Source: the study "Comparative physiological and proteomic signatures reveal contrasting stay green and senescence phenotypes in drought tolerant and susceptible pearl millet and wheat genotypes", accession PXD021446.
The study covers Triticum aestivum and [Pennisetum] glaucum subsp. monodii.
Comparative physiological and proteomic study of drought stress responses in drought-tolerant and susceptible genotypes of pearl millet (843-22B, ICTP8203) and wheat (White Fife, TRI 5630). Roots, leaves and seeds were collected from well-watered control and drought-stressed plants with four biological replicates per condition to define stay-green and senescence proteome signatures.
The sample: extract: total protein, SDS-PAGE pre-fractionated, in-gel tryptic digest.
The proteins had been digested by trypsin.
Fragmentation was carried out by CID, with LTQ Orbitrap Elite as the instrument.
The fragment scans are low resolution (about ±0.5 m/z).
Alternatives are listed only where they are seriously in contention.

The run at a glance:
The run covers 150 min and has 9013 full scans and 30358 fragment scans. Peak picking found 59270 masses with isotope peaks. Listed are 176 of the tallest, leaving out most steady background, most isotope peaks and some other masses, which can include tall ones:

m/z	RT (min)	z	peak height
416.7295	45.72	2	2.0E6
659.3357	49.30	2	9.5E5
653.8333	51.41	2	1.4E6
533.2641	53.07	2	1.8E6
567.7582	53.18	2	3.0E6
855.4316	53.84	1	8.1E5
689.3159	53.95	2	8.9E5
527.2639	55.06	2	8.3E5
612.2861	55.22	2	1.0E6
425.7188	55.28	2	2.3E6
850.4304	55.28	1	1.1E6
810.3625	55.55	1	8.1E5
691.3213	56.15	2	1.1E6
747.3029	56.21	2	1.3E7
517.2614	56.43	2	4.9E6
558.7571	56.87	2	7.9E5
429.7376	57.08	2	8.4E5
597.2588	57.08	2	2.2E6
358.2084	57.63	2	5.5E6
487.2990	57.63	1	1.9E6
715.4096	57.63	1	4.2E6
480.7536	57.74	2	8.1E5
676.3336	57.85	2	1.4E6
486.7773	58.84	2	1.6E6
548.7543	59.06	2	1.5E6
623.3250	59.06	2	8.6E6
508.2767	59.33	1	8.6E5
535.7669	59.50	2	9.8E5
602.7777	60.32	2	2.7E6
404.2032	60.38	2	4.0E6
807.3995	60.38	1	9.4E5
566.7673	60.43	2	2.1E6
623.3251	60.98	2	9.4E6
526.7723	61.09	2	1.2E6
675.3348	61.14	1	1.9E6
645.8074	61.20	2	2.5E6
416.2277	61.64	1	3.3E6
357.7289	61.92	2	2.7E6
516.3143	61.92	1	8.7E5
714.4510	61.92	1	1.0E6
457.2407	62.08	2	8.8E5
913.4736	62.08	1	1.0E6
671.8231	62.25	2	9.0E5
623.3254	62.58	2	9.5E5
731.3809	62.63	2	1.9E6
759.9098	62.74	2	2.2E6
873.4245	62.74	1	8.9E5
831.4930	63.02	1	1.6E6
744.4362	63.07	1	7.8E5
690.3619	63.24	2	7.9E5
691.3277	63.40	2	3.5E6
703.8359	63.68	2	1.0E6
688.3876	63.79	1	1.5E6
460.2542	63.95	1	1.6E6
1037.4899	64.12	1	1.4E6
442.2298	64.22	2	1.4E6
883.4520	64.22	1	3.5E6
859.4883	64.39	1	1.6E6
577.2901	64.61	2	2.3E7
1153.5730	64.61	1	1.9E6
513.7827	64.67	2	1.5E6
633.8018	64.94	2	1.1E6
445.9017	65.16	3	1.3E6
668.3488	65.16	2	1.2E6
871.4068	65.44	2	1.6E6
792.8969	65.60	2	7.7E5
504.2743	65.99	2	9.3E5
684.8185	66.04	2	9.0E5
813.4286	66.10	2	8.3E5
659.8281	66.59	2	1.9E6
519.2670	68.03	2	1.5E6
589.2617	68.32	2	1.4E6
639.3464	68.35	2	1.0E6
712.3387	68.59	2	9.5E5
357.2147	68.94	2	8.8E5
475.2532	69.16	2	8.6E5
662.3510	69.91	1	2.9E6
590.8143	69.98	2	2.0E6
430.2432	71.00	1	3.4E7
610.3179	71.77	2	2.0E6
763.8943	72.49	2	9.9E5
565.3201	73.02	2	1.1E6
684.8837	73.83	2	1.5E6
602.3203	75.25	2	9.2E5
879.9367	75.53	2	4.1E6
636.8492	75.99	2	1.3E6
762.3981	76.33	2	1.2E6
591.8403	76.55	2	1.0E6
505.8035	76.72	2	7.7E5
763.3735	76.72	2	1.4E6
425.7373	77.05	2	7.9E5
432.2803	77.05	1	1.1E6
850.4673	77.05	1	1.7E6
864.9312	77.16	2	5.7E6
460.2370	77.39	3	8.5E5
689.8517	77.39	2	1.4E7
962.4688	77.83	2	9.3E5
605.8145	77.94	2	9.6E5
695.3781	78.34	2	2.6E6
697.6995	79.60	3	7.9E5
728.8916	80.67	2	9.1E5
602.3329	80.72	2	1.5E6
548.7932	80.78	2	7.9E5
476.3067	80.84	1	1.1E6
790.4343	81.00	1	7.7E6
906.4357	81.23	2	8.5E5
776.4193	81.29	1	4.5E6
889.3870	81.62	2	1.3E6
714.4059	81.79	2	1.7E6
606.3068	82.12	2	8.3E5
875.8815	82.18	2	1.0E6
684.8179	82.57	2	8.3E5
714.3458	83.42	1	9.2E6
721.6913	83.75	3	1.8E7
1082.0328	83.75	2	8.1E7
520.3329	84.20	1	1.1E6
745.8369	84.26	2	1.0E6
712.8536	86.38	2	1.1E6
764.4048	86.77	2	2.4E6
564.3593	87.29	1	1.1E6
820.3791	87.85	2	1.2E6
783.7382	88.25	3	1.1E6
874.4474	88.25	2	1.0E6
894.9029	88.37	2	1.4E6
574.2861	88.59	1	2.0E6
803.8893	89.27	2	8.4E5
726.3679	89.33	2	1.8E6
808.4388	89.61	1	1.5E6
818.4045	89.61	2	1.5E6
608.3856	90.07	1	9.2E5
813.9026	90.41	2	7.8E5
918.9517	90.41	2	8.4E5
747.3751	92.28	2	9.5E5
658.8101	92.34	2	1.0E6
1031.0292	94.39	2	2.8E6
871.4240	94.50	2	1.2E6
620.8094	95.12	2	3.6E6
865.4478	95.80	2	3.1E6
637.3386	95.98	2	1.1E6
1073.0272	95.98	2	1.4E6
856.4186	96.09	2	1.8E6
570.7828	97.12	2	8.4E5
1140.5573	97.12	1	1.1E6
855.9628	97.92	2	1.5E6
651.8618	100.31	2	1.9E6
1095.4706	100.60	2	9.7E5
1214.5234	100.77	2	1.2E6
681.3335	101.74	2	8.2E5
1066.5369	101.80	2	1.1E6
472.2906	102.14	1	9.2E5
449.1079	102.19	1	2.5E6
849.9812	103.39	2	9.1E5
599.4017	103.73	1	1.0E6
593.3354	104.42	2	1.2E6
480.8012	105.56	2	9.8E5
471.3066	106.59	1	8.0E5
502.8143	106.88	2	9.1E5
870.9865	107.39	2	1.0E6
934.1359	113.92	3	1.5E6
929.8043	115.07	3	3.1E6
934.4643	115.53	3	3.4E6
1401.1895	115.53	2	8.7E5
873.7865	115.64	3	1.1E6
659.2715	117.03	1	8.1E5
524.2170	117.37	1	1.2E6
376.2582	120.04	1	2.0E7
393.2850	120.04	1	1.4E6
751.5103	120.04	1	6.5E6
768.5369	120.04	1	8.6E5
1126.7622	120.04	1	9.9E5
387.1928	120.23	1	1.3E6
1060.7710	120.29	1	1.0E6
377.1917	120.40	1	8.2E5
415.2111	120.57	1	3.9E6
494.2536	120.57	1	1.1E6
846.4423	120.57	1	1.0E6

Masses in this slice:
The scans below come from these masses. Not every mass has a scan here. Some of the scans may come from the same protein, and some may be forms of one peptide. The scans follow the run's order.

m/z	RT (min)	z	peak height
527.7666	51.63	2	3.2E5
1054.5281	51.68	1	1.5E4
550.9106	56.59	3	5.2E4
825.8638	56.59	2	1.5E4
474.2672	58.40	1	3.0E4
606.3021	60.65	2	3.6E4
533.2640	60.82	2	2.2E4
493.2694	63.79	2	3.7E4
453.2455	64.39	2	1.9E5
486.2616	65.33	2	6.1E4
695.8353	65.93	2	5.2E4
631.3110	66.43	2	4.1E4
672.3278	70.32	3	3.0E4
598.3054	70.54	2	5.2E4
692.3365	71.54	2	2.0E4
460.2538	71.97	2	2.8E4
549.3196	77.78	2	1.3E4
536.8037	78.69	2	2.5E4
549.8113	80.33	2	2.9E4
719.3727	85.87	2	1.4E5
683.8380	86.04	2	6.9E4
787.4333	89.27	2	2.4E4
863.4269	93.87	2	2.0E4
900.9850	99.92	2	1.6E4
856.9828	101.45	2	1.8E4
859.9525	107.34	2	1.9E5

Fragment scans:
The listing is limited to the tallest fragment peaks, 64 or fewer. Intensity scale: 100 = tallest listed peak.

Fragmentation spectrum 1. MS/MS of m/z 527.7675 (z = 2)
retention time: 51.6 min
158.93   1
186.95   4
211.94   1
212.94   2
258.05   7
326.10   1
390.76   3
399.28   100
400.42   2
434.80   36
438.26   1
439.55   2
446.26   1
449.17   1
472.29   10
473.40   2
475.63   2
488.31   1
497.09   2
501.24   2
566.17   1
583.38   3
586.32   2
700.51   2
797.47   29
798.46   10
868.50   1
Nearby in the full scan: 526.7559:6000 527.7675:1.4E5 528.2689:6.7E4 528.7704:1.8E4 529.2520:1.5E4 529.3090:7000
Peak identities: y4 at 472.29; y5 +N at 586.32; y7 +PN at 797.47; y7²⁺ at 399.28; y8²⁺ +A at 434.80; b2 +DA at 186.95; b3 +A at 258.05; b6 +PNN at 583.38; y4 M+1 at 473.40; y7 M+1 at 798.46
Leading candidate: DAAPNNPSLR [99%]
From: Peroxidase (LOC123166692, A0A3B6TLZ2, Triticum aestivum)

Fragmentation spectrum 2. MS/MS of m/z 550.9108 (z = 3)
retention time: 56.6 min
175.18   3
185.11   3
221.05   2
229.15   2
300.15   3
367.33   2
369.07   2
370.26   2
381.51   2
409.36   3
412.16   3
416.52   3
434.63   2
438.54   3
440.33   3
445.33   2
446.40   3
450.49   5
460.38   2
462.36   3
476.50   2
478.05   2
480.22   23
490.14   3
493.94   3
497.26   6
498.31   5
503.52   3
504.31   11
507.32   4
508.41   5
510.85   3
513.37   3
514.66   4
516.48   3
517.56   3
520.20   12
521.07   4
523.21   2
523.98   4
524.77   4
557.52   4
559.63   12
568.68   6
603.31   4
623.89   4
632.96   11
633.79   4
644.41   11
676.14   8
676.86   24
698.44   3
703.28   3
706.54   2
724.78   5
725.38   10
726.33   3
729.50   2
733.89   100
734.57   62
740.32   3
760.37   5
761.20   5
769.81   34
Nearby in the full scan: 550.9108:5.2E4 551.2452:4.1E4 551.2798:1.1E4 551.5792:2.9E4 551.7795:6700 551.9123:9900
Peak identities: y1 +R at 175.18; y8²⁺ at 504.31; y10²⁺ +EQ at 632.96; y12²⁺ +DS at 733.89; y13²⁺ +A at 769.81; b2 +LA at 185.11; b3 +D at 300.15; b6 +SEQ at 644.41; y9-H2O²⁺ or y9-NH3²⁺ at 559.63
Leading candidate: LADSEQMDQSHFSR [99%]
From: Dolichyl-diphosphooligosaccharide--protein glycosyltransferase subunit 3 (LOC123148765, A0A3B6REW7, Triticum aestivum)

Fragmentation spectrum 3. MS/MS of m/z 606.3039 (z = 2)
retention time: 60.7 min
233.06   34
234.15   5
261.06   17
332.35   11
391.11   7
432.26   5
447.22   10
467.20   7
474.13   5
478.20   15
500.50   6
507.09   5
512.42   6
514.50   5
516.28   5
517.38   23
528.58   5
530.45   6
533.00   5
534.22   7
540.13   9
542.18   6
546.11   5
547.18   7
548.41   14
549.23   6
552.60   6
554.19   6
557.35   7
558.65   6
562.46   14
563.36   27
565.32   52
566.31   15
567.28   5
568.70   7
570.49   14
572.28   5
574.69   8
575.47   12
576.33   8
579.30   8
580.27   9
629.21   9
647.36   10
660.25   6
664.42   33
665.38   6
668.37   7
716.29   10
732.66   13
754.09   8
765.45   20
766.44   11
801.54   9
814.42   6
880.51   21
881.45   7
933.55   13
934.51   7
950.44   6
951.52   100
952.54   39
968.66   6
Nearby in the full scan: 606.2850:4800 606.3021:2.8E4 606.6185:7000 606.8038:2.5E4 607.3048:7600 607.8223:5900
Peak identities: y3 +M[Oxidation]PK at 391.11; y4 +S at 478.20; y5 +S at 565.32; y6 +V at 664.42; y7 +T at 765.45; y8 +D at 880.51; y9 +A at 951.52; b3 +FIA at 332.35; b4 +D at 447.22; b5 +T at 548.41; b6 +V at 647.36; y9-H2O at 933.55; b9-H2O at 950.44; a2 at 233.06; b5 M+1 at 549.23; y5 M+1 at 566.31; y6 M+1 at 665.38; y7 M+1 at 766.44; y8 M+1 at 881.45; y9 M+1 at 952.54
Leading candidate: FIADTVSSM[Oxidation]PK [99%]
From: Eukaryotic translation initiation factor 3 subunit F (LOC123132023, A0A3B6NM42, Triticum aestivum)

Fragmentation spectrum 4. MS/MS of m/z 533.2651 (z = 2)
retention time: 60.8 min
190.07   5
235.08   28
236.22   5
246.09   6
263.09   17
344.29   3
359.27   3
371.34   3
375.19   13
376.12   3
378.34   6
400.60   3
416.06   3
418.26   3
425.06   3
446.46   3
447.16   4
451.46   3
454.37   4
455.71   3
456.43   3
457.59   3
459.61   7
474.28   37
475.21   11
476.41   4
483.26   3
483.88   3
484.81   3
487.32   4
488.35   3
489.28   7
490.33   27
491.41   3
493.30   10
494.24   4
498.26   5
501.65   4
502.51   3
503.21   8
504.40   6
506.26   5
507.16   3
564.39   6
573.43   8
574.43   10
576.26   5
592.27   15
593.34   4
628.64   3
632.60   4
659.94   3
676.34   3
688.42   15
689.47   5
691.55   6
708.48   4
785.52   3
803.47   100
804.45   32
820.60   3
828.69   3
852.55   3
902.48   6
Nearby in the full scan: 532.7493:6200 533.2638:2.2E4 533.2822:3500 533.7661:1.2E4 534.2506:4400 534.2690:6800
Peak identities: y3 +EAR at 375.19; y4 +V at 474.28; y5 +V at 573.43; y6 +D at 688.42; y7 +D at 803.47; y8 +V at 902.48; b2 +YV at 263.09; b3 +D at 378.34; b4 +D at 493.30; b5 +V at 592.27; b5-H2O at 574.43; a2 at 235.08; y3 M+1 at 376.12; b4 M+1 at 494.24; b5 M+1 at 593.34; y6 M+1 at 689.47; y7 M+1 at 804.45
Leading candidate: YVDDVVEAR [99%]
From: Eukaryotic translation initiation factor 3 subunit F (LOC123132023, A0A3B6NM42, Triticum aestivum)

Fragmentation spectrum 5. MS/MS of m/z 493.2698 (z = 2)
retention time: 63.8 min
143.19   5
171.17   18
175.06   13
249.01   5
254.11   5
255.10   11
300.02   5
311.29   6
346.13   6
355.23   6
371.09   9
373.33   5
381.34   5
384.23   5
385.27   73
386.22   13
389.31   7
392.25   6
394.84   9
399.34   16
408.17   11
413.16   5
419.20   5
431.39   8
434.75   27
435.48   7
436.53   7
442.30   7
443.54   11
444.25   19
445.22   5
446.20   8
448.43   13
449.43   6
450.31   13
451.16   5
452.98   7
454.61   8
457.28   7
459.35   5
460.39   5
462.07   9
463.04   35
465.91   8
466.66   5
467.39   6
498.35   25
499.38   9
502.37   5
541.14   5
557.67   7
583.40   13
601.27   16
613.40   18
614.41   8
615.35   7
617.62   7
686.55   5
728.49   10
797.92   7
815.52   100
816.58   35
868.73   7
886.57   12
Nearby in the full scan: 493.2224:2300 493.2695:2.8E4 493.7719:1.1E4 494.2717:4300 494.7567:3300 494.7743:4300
Peak identities: y1 +R at 175.06; y3 +PI at 385.27; y4 +L at 498.35; y5 +D at 613.40; y6 +D at 728.49; y7 +S at 815.52; y7²⁺ at 408.17; y8 +A at 886.57; b2 +VA at 171.17; b4 +SD at 373.33; b6 +DL at 601.27; y7-H2O²⁺ at 399.34; y8-H2O²⁺ at 434.75; b4-H2O at 355.23; b6-H2O at 583.40; a2 at 143.19; y3 M+1 at 386.22; y4 M+1 at 499.38; y5 M+1 at 614.41; y7 M+1 at 816.58
Leading candidate: VASDDLPIR [99%]
From: a variant or close relative of aldehyde oxidase (CFC21_079924, A0A9R1I0X0, Triticum aestivum)

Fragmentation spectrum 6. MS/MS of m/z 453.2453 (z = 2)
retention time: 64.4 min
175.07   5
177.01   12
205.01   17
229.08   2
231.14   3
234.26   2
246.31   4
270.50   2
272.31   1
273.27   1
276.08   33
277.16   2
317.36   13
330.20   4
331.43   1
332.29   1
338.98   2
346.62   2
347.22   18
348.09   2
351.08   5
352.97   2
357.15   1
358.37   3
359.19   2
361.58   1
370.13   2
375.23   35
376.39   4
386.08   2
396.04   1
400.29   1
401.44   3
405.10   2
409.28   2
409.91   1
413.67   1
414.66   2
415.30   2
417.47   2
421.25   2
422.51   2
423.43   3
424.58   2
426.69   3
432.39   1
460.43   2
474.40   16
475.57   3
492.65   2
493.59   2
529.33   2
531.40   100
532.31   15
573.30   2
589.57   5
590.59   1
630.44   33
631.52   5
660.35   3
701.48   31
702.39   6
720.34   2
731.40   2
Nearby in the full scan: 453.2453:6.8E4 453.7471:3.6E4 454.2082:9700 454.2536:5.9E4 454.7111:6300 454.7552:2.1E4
Peak identities: y1 +R at 175.07; y2 +A at 246.31; y3 +A at 317.36; y5 +VD at 531.40; y6 +V at 630.44; y7 +A at 701.48; b2 +GF at 205.01; b3 +A at 276.08; b4 +V at 375.23; b5 +V at 474.40; b6 +D at 589.57; b7 +A at 660.35; b8 +A at 731.40; y4-NH3 at 415.30; a2 at 177.01; a4 at 347.22; b4 M+1 at 376.39; b5 M+1 at 475.57; y5 M+1 at 532.31; b6 M+1 at 590.59; y6 M+1 at 631.52; y7 M+1 at 702.39
Leading candidate: GFAVVDAAR [99%]
From: Peroxidase (LOC123166692, A0A3B6TLZ2, Triticum aestivum)

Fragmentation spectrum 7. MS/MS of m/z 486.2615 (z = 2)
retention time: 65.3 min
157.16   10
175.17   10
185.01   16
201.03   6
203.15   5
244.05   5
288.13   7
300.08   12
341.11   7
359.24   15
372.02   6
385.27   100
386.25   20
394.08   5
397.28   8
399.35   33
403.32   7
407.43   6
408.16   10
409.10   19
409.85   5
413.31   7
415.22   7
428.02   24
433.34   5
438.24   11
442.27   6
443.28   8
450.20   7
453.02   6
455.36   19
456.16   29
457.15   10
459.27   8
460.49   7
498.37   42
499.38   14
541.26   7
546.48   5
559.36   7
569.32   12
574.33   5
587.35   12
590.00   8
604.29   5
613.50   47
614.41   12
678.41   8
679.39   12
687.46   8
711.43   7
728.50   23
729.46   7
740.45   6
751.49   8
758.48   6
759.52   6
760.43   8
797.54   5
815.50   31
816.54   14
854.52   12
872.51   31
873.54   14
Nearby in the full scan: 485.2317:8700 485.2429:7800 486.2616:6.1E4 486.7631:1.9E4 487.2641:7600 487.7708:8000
Peak identities: y1 +R at 175.17; y2 +I at 288.13; y3 +P at 385.27; y4 +L at 498.37; y5 +D at 613.50; y6 +D at 728.50; y7 +S at 815.50; y8 +G at 872.51; b2 +VG at 157.16; b3 +S at 244.05; b4 +D at 359.24; b6 +DL at 587.35; y6-NH3 at 711.43; y8-H2O at 854.52; b5-H2O at 456.16; b6-H2O at 569.32; a6 at 559.36; y3 M+1 at 386.25; b5-H2O M+1 at 457.15; y4 M+1 at 499.38; y5 M+1 at 614.41; y6 M+1 at 729.46; y7 M+1 at 816.54; y8 M+1 at 873.54
Leading candidate: VGSDDLPIR [99%]
From: aldehyde oxidase (CFC21_079924, A0A9R1I0X0, Triticum aestivum)

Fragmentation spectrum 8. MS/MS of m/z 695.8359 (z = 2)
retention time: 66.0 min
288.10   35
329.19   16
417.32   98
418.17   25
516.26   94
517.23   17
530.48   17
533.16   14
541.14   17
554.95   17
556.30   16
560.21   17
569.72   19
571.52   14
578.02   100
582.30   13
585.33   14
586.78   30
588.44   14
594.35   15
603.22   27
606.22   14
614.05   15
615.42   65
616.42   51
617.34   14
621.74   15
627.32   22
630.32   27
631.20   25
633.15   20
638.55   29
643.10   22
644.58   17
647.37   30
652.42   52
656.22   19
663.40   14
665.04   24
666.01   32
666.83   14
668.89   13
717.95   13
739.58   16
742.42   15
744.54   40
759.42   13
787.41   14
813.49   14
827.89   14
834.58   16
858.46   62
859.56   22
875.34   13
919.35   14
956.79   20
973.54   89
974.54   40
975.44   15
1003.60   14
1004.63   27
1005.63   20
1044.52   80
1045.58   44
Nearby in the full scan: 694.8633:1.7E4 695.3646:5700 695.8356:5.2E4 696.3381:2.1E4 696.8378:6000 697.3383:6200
Peak identities: y2 +LR at 288.10; y3 +E at 417.32; y4 +V at 516.26; y5 +V at 615.42; y6 +E at 744.54; y7 +N at 858.46; y8 +D at 973.54; y9 +A at 1044.52; y10²⁺ +Q at 586.78; b4 at 418.17; b5 +D at 533.16; b6 +N at 647.37; b8 +EV at 875.34; b3-H2O at 329.19; y11²⁺ or b6-NH3 at 630.32; y4 M+1 at 517.23; y7 M+1 at 859.56; y9 M+1 at 1045.58
Leading candidate: MSQADNEVVELR [99%]
From: Structural maintenance of chromosomes protein (LOC123070277, A0A3B5Y757, Triticum aestivum)

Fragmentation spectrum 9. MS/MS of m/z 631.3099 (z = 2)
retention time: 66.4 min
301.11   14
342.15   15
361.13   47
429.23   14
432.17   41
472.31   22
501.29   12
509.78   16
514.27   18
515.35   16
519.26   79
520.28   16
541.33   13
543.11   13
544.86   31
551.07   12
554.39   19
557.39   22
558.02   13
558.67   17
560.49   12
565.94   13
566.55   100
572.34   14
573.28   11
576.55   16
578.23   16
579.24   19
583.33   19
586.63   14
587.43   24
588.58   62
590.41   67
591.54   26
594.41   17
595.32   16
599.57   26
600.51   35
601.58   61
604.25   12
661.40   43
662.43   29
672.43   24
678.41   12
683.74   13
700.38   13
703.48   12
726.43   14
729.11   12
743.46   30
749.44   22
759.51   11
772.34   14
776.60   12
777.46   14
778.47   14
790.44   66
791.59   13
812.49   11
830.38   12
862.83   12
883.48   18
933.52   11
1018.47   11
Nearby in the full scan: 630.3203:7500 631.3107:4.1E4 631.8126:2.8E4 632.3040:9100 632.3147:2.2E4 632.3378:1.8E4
Peak identities: y3 +GER at 361.13; y4 +A at 432.17; y5 +S at 519.26; y6 +A at 590.41; y7 +A at 661.40; y8 +D at 776.60; b6 at 601.58; b7 +A at 672.43; b8 +A at 743.46; b9 +S at 830.38; y5-H2O at 501.29; b6-H2O at 583.33; b8-NH3 at 726.43; b9-H2O at 812.49; b10-H2O at 883.48; y5 M+1 at 520.28; y6 M+1 at 591.54
Leading candidate: GSLGK[Carbamyl]DAASAGER [85%] / another sequence or form [15%]
From: aldehyde oxidase (CFC21_079924, A0A9R1I0X0, Triticum aestivum)

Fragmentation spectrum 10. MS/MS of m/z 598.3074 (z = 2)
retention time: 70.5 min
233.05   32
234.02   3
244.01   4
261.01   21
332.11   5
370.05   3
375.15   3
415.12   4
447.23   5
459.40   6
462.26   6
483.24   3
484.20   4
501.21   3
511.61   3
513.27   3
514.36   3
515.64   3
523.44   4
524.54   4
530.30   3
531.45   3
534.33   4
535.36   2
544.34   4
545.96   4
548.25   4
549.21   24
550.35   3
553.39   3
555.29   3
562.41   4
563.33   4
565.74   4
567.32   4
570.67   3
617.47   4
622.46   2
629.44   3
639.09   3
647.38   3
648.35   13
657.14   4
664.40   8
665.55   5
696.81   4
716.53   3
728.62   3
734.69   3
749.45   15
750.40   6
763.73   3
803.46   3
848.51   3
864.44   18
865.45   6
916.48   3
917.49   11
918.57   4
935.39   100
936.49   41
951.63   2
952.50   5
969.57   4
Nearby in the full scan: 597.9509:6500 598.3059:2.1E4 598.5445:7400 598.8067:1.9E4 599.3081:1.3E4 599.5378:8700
Against scan 3, this peptide measures about 15.99 Da lighter. The peaks in common include that scan's b3, b4, b5 and b6. Moved by the same mass: that scan's y4 to 462.26, y5 to 549.21, y6 to 648.35, y7 to 749.45, y8 to 864.44.
Peak identities: y4 at 462.26; y5 +S at 549.21; y6 +V at 648.35; y7 +T at 749.45; y8 +D at 864.44; y9 +A at 935.39; b2 +FI at 261.01; b3 +A at 332.11; b4 +D at 447.23; b5 +T at 548.25; b6 +V at 647.38; b9 +SSM at 952.50; y9-H2O at 917.49; b5-H2O at 530.30; b8-H2O at 803.46; a2 at 233.05; y5 M+1 at 550.35; y7 M+1 at 750.40; y8 M+1 at 865.45; y9 M+1 at 936.49
Leading candidate: FIADTVSSMPK [99%]
From: Eukaryotic translation initiation factor 3 subunit F (LOC123132023, A0A3B6NM42, Triticum aestivum)

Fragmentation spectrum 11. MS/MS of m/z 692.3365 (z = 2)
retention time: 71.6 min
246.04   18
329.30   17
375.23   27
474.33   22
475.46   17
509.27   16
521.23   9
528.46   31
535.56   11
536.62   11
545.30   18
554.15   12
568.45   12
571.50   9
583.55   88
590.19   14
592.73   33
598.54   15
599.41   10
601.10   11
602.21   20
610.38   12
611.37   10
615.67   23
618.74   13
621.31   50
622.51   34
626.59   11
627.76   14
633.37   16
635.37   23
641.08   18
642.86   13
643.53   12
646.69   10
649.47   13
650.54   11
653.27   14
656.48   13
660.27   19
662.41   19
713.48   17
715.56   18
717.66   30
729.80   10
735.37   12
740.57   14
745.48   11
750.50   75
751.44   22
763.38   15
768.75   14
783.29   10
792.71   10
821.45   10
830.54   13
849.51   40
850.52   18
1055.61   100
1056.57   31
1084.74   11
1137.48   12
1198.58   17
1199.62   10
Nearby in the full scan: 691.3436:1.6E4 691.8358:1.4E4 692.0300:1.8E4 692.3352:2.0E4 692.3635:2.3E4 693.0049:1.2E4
Peak identities: y2 +AR at 246.04; y3 +E at 375.23; y4 +V at 474.33; y5 +F at 621.31; y6 +E at 750.50; y7 +V at 849.51; y10 +DSM[Oxidation] at 1198.58; y11²⁺ +A at 635.37; b6 at 633.37; b10 at 1137.48; y6 M+1 at 751.44; y7 M+1 at 850.52; y10 M+1 at 1199.62
Leading candidate: LADSM[Oxidation]VEFVEAR as its M+1 isotope [99%]
From: Dolichyl-diphosphooligosaccharide--protein glycosyltransferase subunit 3 (LOC123148765, A0A3B6REW7, Triticum aestivum)

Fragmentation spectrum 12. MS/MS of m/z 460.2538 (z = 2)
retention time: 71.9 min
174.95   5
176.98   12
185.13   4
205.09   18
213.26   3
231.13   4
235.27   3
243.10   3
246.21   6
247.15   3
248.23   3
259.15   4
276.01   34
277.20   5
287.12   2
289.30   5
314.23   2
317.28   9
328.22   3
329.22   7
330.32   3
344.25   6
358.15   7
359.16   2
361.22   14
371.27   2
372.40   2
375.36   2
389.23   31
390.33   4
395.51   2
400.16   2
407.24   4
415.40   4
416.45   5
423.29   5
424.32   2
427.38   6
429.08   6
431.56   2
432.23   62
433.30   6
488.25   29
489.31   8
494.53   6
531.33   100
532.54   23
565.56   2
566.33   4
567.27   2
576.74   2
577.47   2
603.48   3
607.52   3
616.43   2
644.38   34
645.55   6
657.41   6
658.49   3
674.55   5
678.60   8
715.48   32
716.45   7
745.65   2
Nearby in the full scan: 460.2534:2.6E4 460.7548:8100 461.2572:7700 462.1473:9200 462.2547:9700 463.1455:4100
Peak identities: y2 +AR at 246.21; y3 +A at 317.28; y4 +D at 432.23; y5 +V at 531.33; y6 +L at 644.38; y7 +A at 715.48; b2 +GF at 205.09; b3 +A at 276.01; b4 +L at 389.23; b5 +V at 488.25; b4-H2O at 371.27; a2 at 176.98; a4 at 361.22; b4 M+1 at 390.33; y4 M+1 at 433.30; b5 M+1 at 489.31; y6 M+1 at 645.55; y7 M+1 at 716.45
Leading candidate: GFALVDAAR [99%]
From: a variant or close relative of Peroxidase (LOC123166692, A0A3B6TLZ2, Triticum aestivum)

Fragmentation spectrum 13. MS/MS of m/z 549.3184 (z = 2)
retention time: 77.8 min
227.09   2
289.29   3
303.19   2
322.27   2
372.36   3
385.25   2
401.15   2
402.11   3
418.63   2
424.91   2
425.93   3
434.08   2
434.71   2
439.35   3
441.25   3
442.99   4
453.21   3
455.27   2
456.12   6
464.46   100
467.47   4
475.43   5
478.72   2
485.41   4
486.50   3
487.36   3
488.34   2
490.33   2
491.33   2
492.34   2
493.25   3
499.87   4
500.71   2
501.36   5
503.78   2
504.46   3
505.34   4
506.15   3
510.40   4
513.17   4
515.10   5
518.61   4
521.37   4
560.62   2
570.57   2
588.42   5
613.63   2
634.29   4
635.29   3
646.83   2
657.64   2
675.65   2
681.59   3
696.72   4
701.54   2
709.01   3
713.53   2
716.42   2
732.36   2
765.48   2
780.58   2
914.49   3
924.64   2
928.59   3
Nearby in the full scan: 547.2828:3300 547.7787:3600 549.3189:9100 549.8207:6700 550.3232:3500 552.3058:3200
Peak identities: y2 +NR at 289.29; y4 +VI at 501.36; y5 +S at 588.42; y6 +L at 701.54; y8²⁺ +PE at 464.46; b5 at 510.40; y3-NH3 at 385.25
Leading candidate: GIPELSVINR [98%]
From: aldehyde oxidase (CFC21_079924, A0A9R1I0X0, Triticum aestivum)

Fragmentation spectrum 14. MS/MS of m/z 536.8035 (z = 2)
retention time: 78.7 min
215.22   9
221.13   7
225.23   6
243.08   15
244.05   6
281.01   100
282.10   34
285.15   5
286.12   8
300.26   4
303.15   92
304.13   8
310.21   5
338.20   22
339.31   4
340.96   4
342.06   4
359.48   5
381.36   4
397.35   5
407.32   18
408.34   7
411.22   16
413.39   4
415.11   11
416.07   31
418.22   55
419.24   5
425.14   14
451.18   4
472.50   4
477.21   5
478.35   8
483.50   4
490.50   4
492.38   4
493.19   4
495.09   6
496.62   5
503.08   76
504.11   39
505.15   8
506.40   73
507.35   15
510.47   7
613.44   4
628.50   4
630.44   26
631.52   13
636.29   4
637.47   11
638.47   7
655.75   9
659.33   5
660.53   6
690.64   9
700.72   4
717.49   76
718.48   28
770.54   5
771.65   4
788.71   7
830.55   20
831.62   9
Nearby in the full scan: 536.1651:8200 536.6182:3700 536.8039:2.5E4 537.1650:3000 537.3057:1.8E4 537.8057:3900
Peak identities: y2 +QR at 303.15; y3 +D at 418.22; y5 +VL at 630.44; y6 +S at 717.49; y7 +I at 830.55; y7²⁺ at 416.07; b2 +EL at 243.08; b7 at 770.54; y2-NH3 at 286.12; y5-NH3 at 613.44; b2-H2O at 225.23; b3-H2O at 338.20; b6-H2O at 637.47; a2 at 215.22; y3 M+1 at 419.24; y5 M+1 at 631.52; y6 M+1 at 718.48; y7 M+1 at 831.62
Leading candidate: ELISVLDQR [90%]
From: Structural maintenance of chromosomes protein (LOC123070277, A0A3B5Y757, Triticum aestivum)

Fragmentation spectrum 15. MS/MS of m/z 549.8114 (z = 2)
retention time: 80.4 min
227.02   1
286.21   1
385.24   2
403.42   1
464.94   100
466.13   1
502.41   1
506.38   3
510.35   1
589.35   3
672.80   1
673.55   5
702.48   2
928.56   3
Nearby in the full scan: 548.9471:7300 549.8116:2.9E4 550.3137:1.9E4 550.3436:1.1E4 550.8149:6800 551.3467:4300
Peak identities: y4 at 502.41; y5 +S at 589.35; y6 +L at 702.48; y8 +PE at 928.56; y8²⁺ at 464.94; b5 at 510.35; y3-H2O at 385.24
Leading candidate: GIPELSVIDR [99%]
From: aldehyde oxidase (CFC21_079924, A0A9R1I0X0, Triticum aestivum) (or a close relative)

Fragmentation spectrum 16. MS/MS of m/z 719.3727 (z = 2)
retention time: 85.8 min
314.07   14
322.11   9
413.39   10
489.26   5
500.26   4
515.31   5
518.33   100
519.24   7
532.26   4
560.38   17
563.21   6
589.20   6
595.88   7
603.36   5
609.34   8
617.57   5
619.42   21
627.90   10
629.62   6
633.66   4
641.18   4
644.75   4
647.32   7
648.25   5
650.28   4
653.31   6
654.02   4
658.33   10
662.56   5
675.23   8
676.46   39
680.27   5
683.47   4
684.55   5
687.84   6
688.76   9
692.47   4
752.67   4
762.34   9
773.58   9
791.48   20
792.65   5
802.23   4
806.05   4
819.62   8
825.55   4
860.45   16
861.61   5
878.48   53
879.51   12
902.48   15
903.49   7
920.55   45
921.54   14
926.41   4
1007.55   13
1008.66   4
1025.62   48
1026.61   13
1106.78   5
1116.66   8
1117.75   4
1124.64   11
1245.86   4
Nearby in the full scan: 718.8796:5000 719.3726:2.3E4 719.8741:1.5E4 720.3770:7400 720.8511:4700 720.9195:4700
Peak identities: y2 +FR at 322.11; y4 +PV at 518.33; y5 +T at 619.42; y6 +G at 676.46; y7 +D at 791.48; y8 +S at 878.48; y9 +F at 1025.62; y10 +V at 1124.64; b4 at 413.39; b5 +F at 560.38; b6 +S at 647.32; b7 +D at 762.34; b9 +GT at 920.55; b11 +PV at 1116.66; y8-H2O at 860.45; y9-H2O at 1007.55; b9-H2O at 902.48; y4 M+1 at 519.24; y7 M+1 at 792.65; y8-H2O M+1 at 861.61; y8 M+1 at 879.51; b9-H2O M+1 at 903.49; b9 M+1 at 921.54; y9-H2O M+1 at 1008.66; y9 M+1 at 1026.61; b11 M+1 at 1117.75
Leading candidate: AIEVFSDGTPVFR [99%]
From: aldehyde oxidase (CFC21_079924, A0A9R1I0X0, Triticum aestivum)

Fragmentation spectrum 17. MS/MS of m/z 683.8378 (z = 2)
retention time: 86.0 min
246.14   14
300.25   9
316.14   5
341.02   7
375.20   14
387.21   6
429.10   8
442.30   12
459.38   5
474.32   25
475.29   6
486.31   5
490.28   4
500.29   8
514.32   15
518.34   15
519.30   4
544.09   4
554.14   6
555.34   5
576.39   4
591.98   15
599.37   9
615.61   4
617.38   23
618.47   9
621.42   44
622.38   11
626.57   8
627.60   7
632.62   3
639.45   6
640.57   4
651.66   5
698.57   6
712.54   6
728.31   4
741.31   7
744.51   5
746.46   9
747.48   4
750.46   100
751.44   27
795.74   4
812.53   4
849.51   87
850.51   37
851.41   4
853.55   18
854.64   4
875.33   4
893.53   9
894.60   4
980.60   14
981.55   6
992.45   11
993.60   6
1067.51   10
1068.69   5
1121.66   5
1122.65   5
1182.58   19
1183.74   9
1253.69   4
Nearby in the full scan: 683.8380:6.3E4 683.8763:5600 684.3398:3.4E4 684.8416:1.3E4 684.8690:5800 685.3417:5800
Peak identities: y2 +AR at 246.14; y3 +E at 375.20; y4 +V at 474.32; y5 +F at 621.42; y6 +E at 750.46; y7 +V at 849.51; y8 +M at 980.60; y9 +S at 1067.51; y10 +D at 1182.58; y10²⁺ at 591.98; y11 +A at 1253.69; b3 +LAD at 300.25; b4 +S at 387.21; b5 +M at 518.34; b6 +V at 617.38; b7 +E at 746.46; b8 +F at 893.53; b9 +V at 992.45; b10 +E at 1121.66; b5-H2O at 500.29; b6-H2O at 599.37; b7-H2O at 728.31; a5 at 490.28; y4 M+1 at 475.29; b5 M+1 at 519.30; b6 M+1 at 618.47; y5 M+1 at 622.38; b7 M+1 at 747.48; y6 M+1 at 751.44; y7 M+1 at 850.51; b8 M+1 at 894.60; y8 M+1 at 981.55; b9 M+1 at 993.60; y9 M+1 at 1068.69; y10 M+1 at 1183.74
Leading candidate: LADSMVEFVEAR [99%]
From: Dolichyl-diphosphooligosaccharide--protein glycosyltransferase subunit 3 (LOC123148765, A0A3B6REW7, Triticum aestivum)

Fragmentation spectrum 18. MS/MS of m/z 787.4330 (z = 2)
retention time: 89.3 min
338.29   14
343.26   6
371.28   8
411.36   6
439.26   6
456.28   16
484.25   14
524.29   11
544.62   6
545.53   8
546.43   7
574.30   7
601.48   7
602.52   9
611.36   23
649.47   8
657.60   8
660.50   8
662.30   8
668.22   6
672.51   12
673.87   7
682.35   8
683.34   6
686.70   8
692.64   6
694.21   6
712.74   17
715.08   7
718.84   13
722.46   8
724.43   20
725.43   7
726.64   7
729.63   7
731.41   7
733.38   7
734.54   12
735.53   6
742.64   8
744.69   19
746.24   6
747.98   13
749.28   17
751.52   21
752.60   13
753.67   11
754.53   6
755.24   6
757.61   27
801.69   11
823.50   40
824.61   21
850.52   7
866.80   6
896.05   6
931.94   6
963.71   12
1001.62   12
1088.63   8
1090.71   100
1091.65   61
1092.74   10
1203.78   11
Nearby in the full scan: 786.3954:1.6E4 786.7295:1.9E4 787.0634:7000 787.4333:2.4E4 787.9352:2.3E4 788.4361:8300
Peak identities: y2 +YR at 338.29; y4 +AD at 524.29; y5 +S at 611.36; y6 +L at 724.43; y7 +V at 823.50; y10 +PAV at 1090.71; y11 +L at 1203.78; y11²⁺ at 602.52; b4 at 371.28; b5 +L at 484.25; b8 +PAV at 751.52; b9 +V at 850.52; b10 +L at 963.71; a4 at 343.26; a5 at 456.28; y6 M+1 at 725.43; b8 M+1 at 752.60; y7 M+1 at 824.61; y10 M+1 at 1091.65
Leading candidate: LAGELPAVVLSADYR [50%] / LAGEIPAVVLSADYR [50%]
From: Alpha/beta hydrolase fold-3 domain-containing protein (LOC123125690, A0A3B6MZJ6, Triticum aestivum)

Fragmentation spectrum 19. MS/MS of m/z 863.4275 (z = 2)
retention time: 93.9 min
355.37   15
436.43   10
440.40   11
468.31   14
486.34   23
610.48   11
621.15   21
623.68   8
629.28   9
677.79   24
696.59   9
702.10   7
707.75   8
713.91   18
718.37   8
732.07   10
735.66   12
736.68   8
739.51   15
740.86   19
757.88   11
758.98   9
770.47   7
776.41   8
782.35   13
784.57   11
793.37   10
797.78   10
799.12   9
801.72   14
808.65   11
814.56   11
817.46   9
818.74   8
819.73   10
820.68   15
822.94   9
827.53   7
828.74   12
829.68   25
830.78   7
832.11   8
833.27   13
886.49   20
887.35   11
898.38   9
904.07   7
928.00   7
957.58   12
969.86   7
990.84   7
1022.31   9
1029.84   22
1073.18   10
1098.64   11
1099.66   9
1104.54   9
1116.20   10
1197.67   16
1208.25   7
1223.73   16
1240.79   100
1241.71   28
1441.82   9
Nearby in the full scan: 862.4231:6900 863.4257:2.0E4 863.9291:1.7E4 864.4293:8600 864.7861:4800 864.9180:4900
Peak identities: y4 at 610.48; y5 +E at 739.51; y6 +F at 886.49; y7 +A at 957.58; y10 +PAD at 1240.79; y10²⁺ at 621.15; b5 at 486.34; b5-H2O at 468.31; b11-H2O at 1098.64; y6 M+1 at 887.35; y10 M+1 at 1241.71
Leading candidate: DLGSLPADAFETYK[Carbamyl]R [90%]
From: Structural maintenance of chromosomes protein (LOC123070277, A0A3B5Y757, Triticum aestivum)

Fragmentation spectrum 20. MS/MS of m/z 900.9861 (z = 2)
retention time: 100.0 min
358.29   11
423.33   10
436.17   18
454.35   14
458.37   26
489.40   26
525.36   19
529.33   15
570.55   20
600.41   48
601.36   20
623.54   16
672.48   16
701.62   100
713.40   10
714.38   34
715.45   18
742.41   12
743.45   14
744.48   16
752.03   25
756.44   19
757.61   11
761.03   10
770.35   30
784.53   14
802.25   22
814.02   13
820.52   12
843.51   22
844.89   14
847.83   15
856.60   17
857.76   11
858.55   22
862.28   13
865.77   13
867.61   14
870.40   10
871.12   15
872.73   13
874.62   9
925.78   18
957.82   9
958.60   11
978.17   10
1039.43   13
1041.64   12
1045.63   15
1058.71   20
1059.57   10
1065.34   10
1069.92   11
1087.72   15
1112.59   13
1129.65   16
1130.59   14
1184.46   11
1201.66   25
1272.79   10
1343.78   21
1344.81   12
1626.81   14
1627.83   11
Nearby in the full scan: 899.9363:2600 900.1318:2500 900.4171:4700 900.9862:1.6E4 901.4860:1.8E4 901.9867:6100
Peak identities: y4 at 458.37; y5 +A at 529.33; y6 +A at 600.41; y8 +GV at 756.44; y9 +S at 843.51; y11 +TN at 1058.71; y12 +A at 1129.65; b5 at 454.35; b6 +A at 525.36; b7 +F at 672.48; b8 +A at 743.45; b10 +TN at 958.60; b11 +S at 1045.63; b13 +GV at 1201.66; b14 +A at 1272.79; b15 +A at 1343.78; b18 +GLI at 1626.81; y11-NH3 at 1041.64; y6 M+1 at 601.36; y8 M+1 at 757.61; y11 M+1 at 1059.57; b15 M+1 at 1344.81; b18 M+1 at 1627.83
Leading candidate: [Gln->pyro-Glu]-QAVTAAFATNSGVAAGLIR [99%]
From: Peroxidase (LOC123166692, A0A3B6TLZ2, Triticum aestivum)

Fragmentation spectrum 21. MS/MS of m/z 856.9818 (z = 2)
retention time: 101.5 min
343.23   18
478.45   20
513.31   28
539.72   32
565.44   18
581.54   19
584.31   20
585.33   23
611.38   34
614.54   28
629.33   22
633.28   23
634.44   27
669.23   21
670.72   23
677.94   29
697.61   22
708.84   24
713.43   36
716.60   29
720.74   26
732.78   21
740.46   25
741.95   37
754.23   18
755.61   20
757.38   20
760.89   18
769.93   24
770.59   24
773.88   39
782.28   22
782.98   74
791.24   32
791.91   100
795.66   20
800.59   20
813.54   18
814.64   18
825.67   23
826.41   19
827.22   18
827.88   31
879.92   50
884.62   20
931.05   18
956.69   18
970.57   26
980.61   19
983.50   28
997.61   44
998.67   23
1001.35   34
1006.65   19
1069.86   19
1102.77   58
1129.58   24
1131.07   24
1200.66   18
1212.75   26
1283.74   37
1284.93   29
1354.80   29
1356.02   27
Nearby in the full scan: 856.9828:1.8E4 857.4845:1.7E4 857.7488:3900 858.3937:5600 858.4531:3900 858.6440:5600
Peak identities: y10 at 1129.58; y10²⁺ at 565.44; y11 +A at 1200.66; b3 +TQI at 343.23; b5 +AV at 513.31; b6 +A at 584.31; b7 +E at 713.43; b8 +K[Carbamyl] at 884.62; b9 +L at 997.61; b11 +NT at 1212.75; b12 +A at 1283.74; b13 +A at 1354.80; b14²⁺ +Q at 741.95; y6-NH3 at 585.33; b9-NH3 at 980.61; b9 M+1 at 998.67; b12 M+1 at 1284.93
Leading candidate: TQIAVAEK[Carbamyl]LNTAAQVL [85%] / another sequence or form [15%]
From: Eukaryotic translation initiation factor 3 subunit F (LOC123132023, A0A3B6NM42, Triticum aestivum)

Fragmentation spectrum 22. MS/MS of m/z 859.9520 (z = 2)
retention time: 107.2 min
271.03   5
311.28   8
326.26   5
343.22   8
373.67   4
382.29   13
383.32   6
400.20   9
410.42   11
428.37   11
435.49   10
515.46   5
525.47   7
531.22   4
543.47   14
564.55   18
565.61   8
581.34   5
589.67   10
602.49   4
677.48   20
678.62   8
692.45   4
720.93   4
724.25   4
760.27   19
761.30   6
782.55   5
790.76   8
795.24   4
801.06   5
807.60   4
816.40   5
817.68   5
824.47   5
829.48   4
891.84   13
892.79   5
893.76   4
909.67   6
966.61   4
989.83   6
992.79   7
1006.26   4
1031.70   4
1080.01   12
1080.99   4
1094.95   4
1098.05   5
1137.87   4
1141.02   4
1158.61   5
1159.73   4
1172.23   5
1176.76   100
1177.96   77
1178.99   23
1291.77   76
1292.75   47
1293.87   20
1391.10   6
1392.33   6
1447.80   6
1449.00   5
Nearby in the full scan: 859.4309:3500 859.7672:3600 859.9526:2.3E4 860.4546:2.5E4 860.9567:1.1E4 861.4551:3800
Peak identities: y3 +FLR at 435.49; y4 +E at 564.55; y5 +L at 677.48; y6 +L at 790.76; y7 +T at 891.84; y8 +T at 992.79; y9 +S at 1080.01; y10 +P at 1176.76; y11 +D at 1291.77; y12 +V at 1391.10; y14²⁺ +AG at 760.27; b5 at 428.37; b6 +D at 543.47; b4-H2O at 311.28; b5-H2O at 410.42; b6-H2O at 525.47; b12-H2O at 1137.87; a6 at 515.46; y4 M+1 at 565.61; y5 M+1 at 678.62; y7 M+1 at 892.79; y9 M+1 at 1080.99; y11 M+1 at 1292.75
Leading candidate: EAAGVDPSTTLLEFLR [99%]
From: aldehyde oxidase (CFC21_079924, A0A9R1I0X0, Triticum aestivum)

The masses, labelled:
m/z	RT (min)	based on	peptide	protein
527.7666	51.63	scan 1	DAAPNNPSLR	Peroxidase (A0A3B6TLZ2)
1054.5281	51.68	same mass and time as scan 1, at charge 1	DAAPNNPSLR	Peroxidase (A0A3B6TLZ2)
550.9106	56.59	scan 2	LADSEQMDQSHFSR	Dolichyl-diphosphooligosaccharide--protein glycosyltransferase subunit 3 (A0A3B6REW7)
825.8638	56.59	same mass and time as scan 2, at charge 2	LADSEQMDQSHFSR	Dolichyl-diphosphooligosaccharide--protein glycosyltransferase subunit 3 (A0A3B6REW7)
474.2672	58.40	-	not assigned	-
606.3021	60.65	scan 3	FIADTVSSM[Oxidation]PK	Eukaryotic translation initiation factor 3 subunit F (A0A3B6NM42)
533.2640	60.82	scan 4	YVDDVVEAR	Eukaryotic translation initiation factor 3 subunit F (A0A3B6NM42)
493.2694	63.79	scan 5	VASDDLPIR	a variant or close relative of aldehyde oxidase (A0A9R1I0X0)
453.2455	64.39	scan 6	GFAVVDAAR	Peroxidase (A0A3B6TLZ2)
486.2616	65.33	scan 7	VGSDDLPIR	aldehyde oxidase (A0A9R1I0X0)
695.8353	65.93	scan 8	MSQADNEVVELR	Structural maintenance of chromosomes protein (A0A3B5Y757)
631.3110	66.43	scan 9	GSLGK[Carbamyl]DAASAGER	aldehyde oxidase (A0A9R1I0X0)
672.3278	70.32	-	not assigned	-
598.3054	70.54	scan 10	FIADTVSSMPK	Eukaryotic translation initiation factor 3 subunit F (A0A3B6NM42)
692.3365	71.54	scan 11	LADSM[Oxidation]VEFVEAR as its M+1 isotope	Dolichyl-diphosphooligosaccharide--protein glycosyltransferase subunit 3 (A0A3B6REW7)
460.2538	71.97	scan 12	GFALVDAAR	a variant or close relative of Peroxidase (A0A3B6TLZ2)
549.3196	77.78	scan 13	GIPELSVINR	aldehyde oxidase (A0A9R1I0X0)
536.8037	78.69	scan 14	ELISVLDQR	Structural maintenance of chromosomes protein (A0A3B5Y757)
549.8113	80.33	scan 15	GIPELSVIDR	aldehyde oxidase (A0A9R1I0X0) (or a close relative)
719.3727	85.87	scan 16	AIEVFSDGTPVFR	aldehyde oxidase (A0A9R1I0X0)
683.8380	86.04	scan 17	LADSMVEFVEAR	Dolichyl-diphosphooligosaccharide--protein glycosyltransferase subunit 3 (A0A3B6REW7)
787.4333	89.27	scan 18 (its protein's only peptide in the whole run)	LAGELPAVVLSADYR (I or L uncertain)	Alpha/beta hydrolase fold-3 domain-containing protein (A0A3B6MZJ6) (rests on one peptide)
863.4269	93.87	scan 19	DLGSLPADAFETYK[Carbamyl]R	Structural maintenance of chromosomes protein (A0A3B5Y757)
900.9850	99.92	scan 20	[Gln->pyro-Glu]-QAVTAAFATNSGVAAGLIR	Peroxidase (A0A3B6TLZ2)
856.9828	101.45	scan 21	TQIAVAEK[Carbamyl]LNTAAQVL	Eukaryotic translation initiation factor 3 subunit F (A0A3B6NM42)
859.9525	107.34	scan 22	EAAGVDPSTTLLEFLR	aldehyde oxidase (A0A9R1I0X0)

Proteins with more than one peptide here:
- Scans 1, 6, 12 and 20: 4 peptides of Peroxidase (LOC123166692, A0A3B6TLZ2, Triticum aestivum) or of its close relatives.
- Scans 2, 11 and 17: 2 peptides of Dolichyl-diphosphooligosaccharide--protein glycosyltransferase subunit 3 (LOC123148765, A0A3B6REW7, Triticum aestivum). These scans cover residues 142-167 of its 337 residues.
- Scans 3, 4, 10 and 21: 3 peptides of Eukaryotic translation initiation factor 3 subunit F (LOC123132023, A0A3B6NM42, Triticum aestivum). These scans cover residues 220-228, 238-248 and 277-292 of its 292 residues.
- Scans 5, 7, 9, 13, 15, 16 and 22: 7 peptides of aldehyde oxidase (CFC21_079924, A0A9R1I0X0, Triticum aestivum) or of its close relatives.
- Scans 8, 14 and 19: 3 peptides of Structural maintenance of chromosomes protein (LOC123070277, A0A3B5Y757, Triticum aestivum). These scans cover residues 253-264, 950-964 and 1021-1029 of its 1219 residues.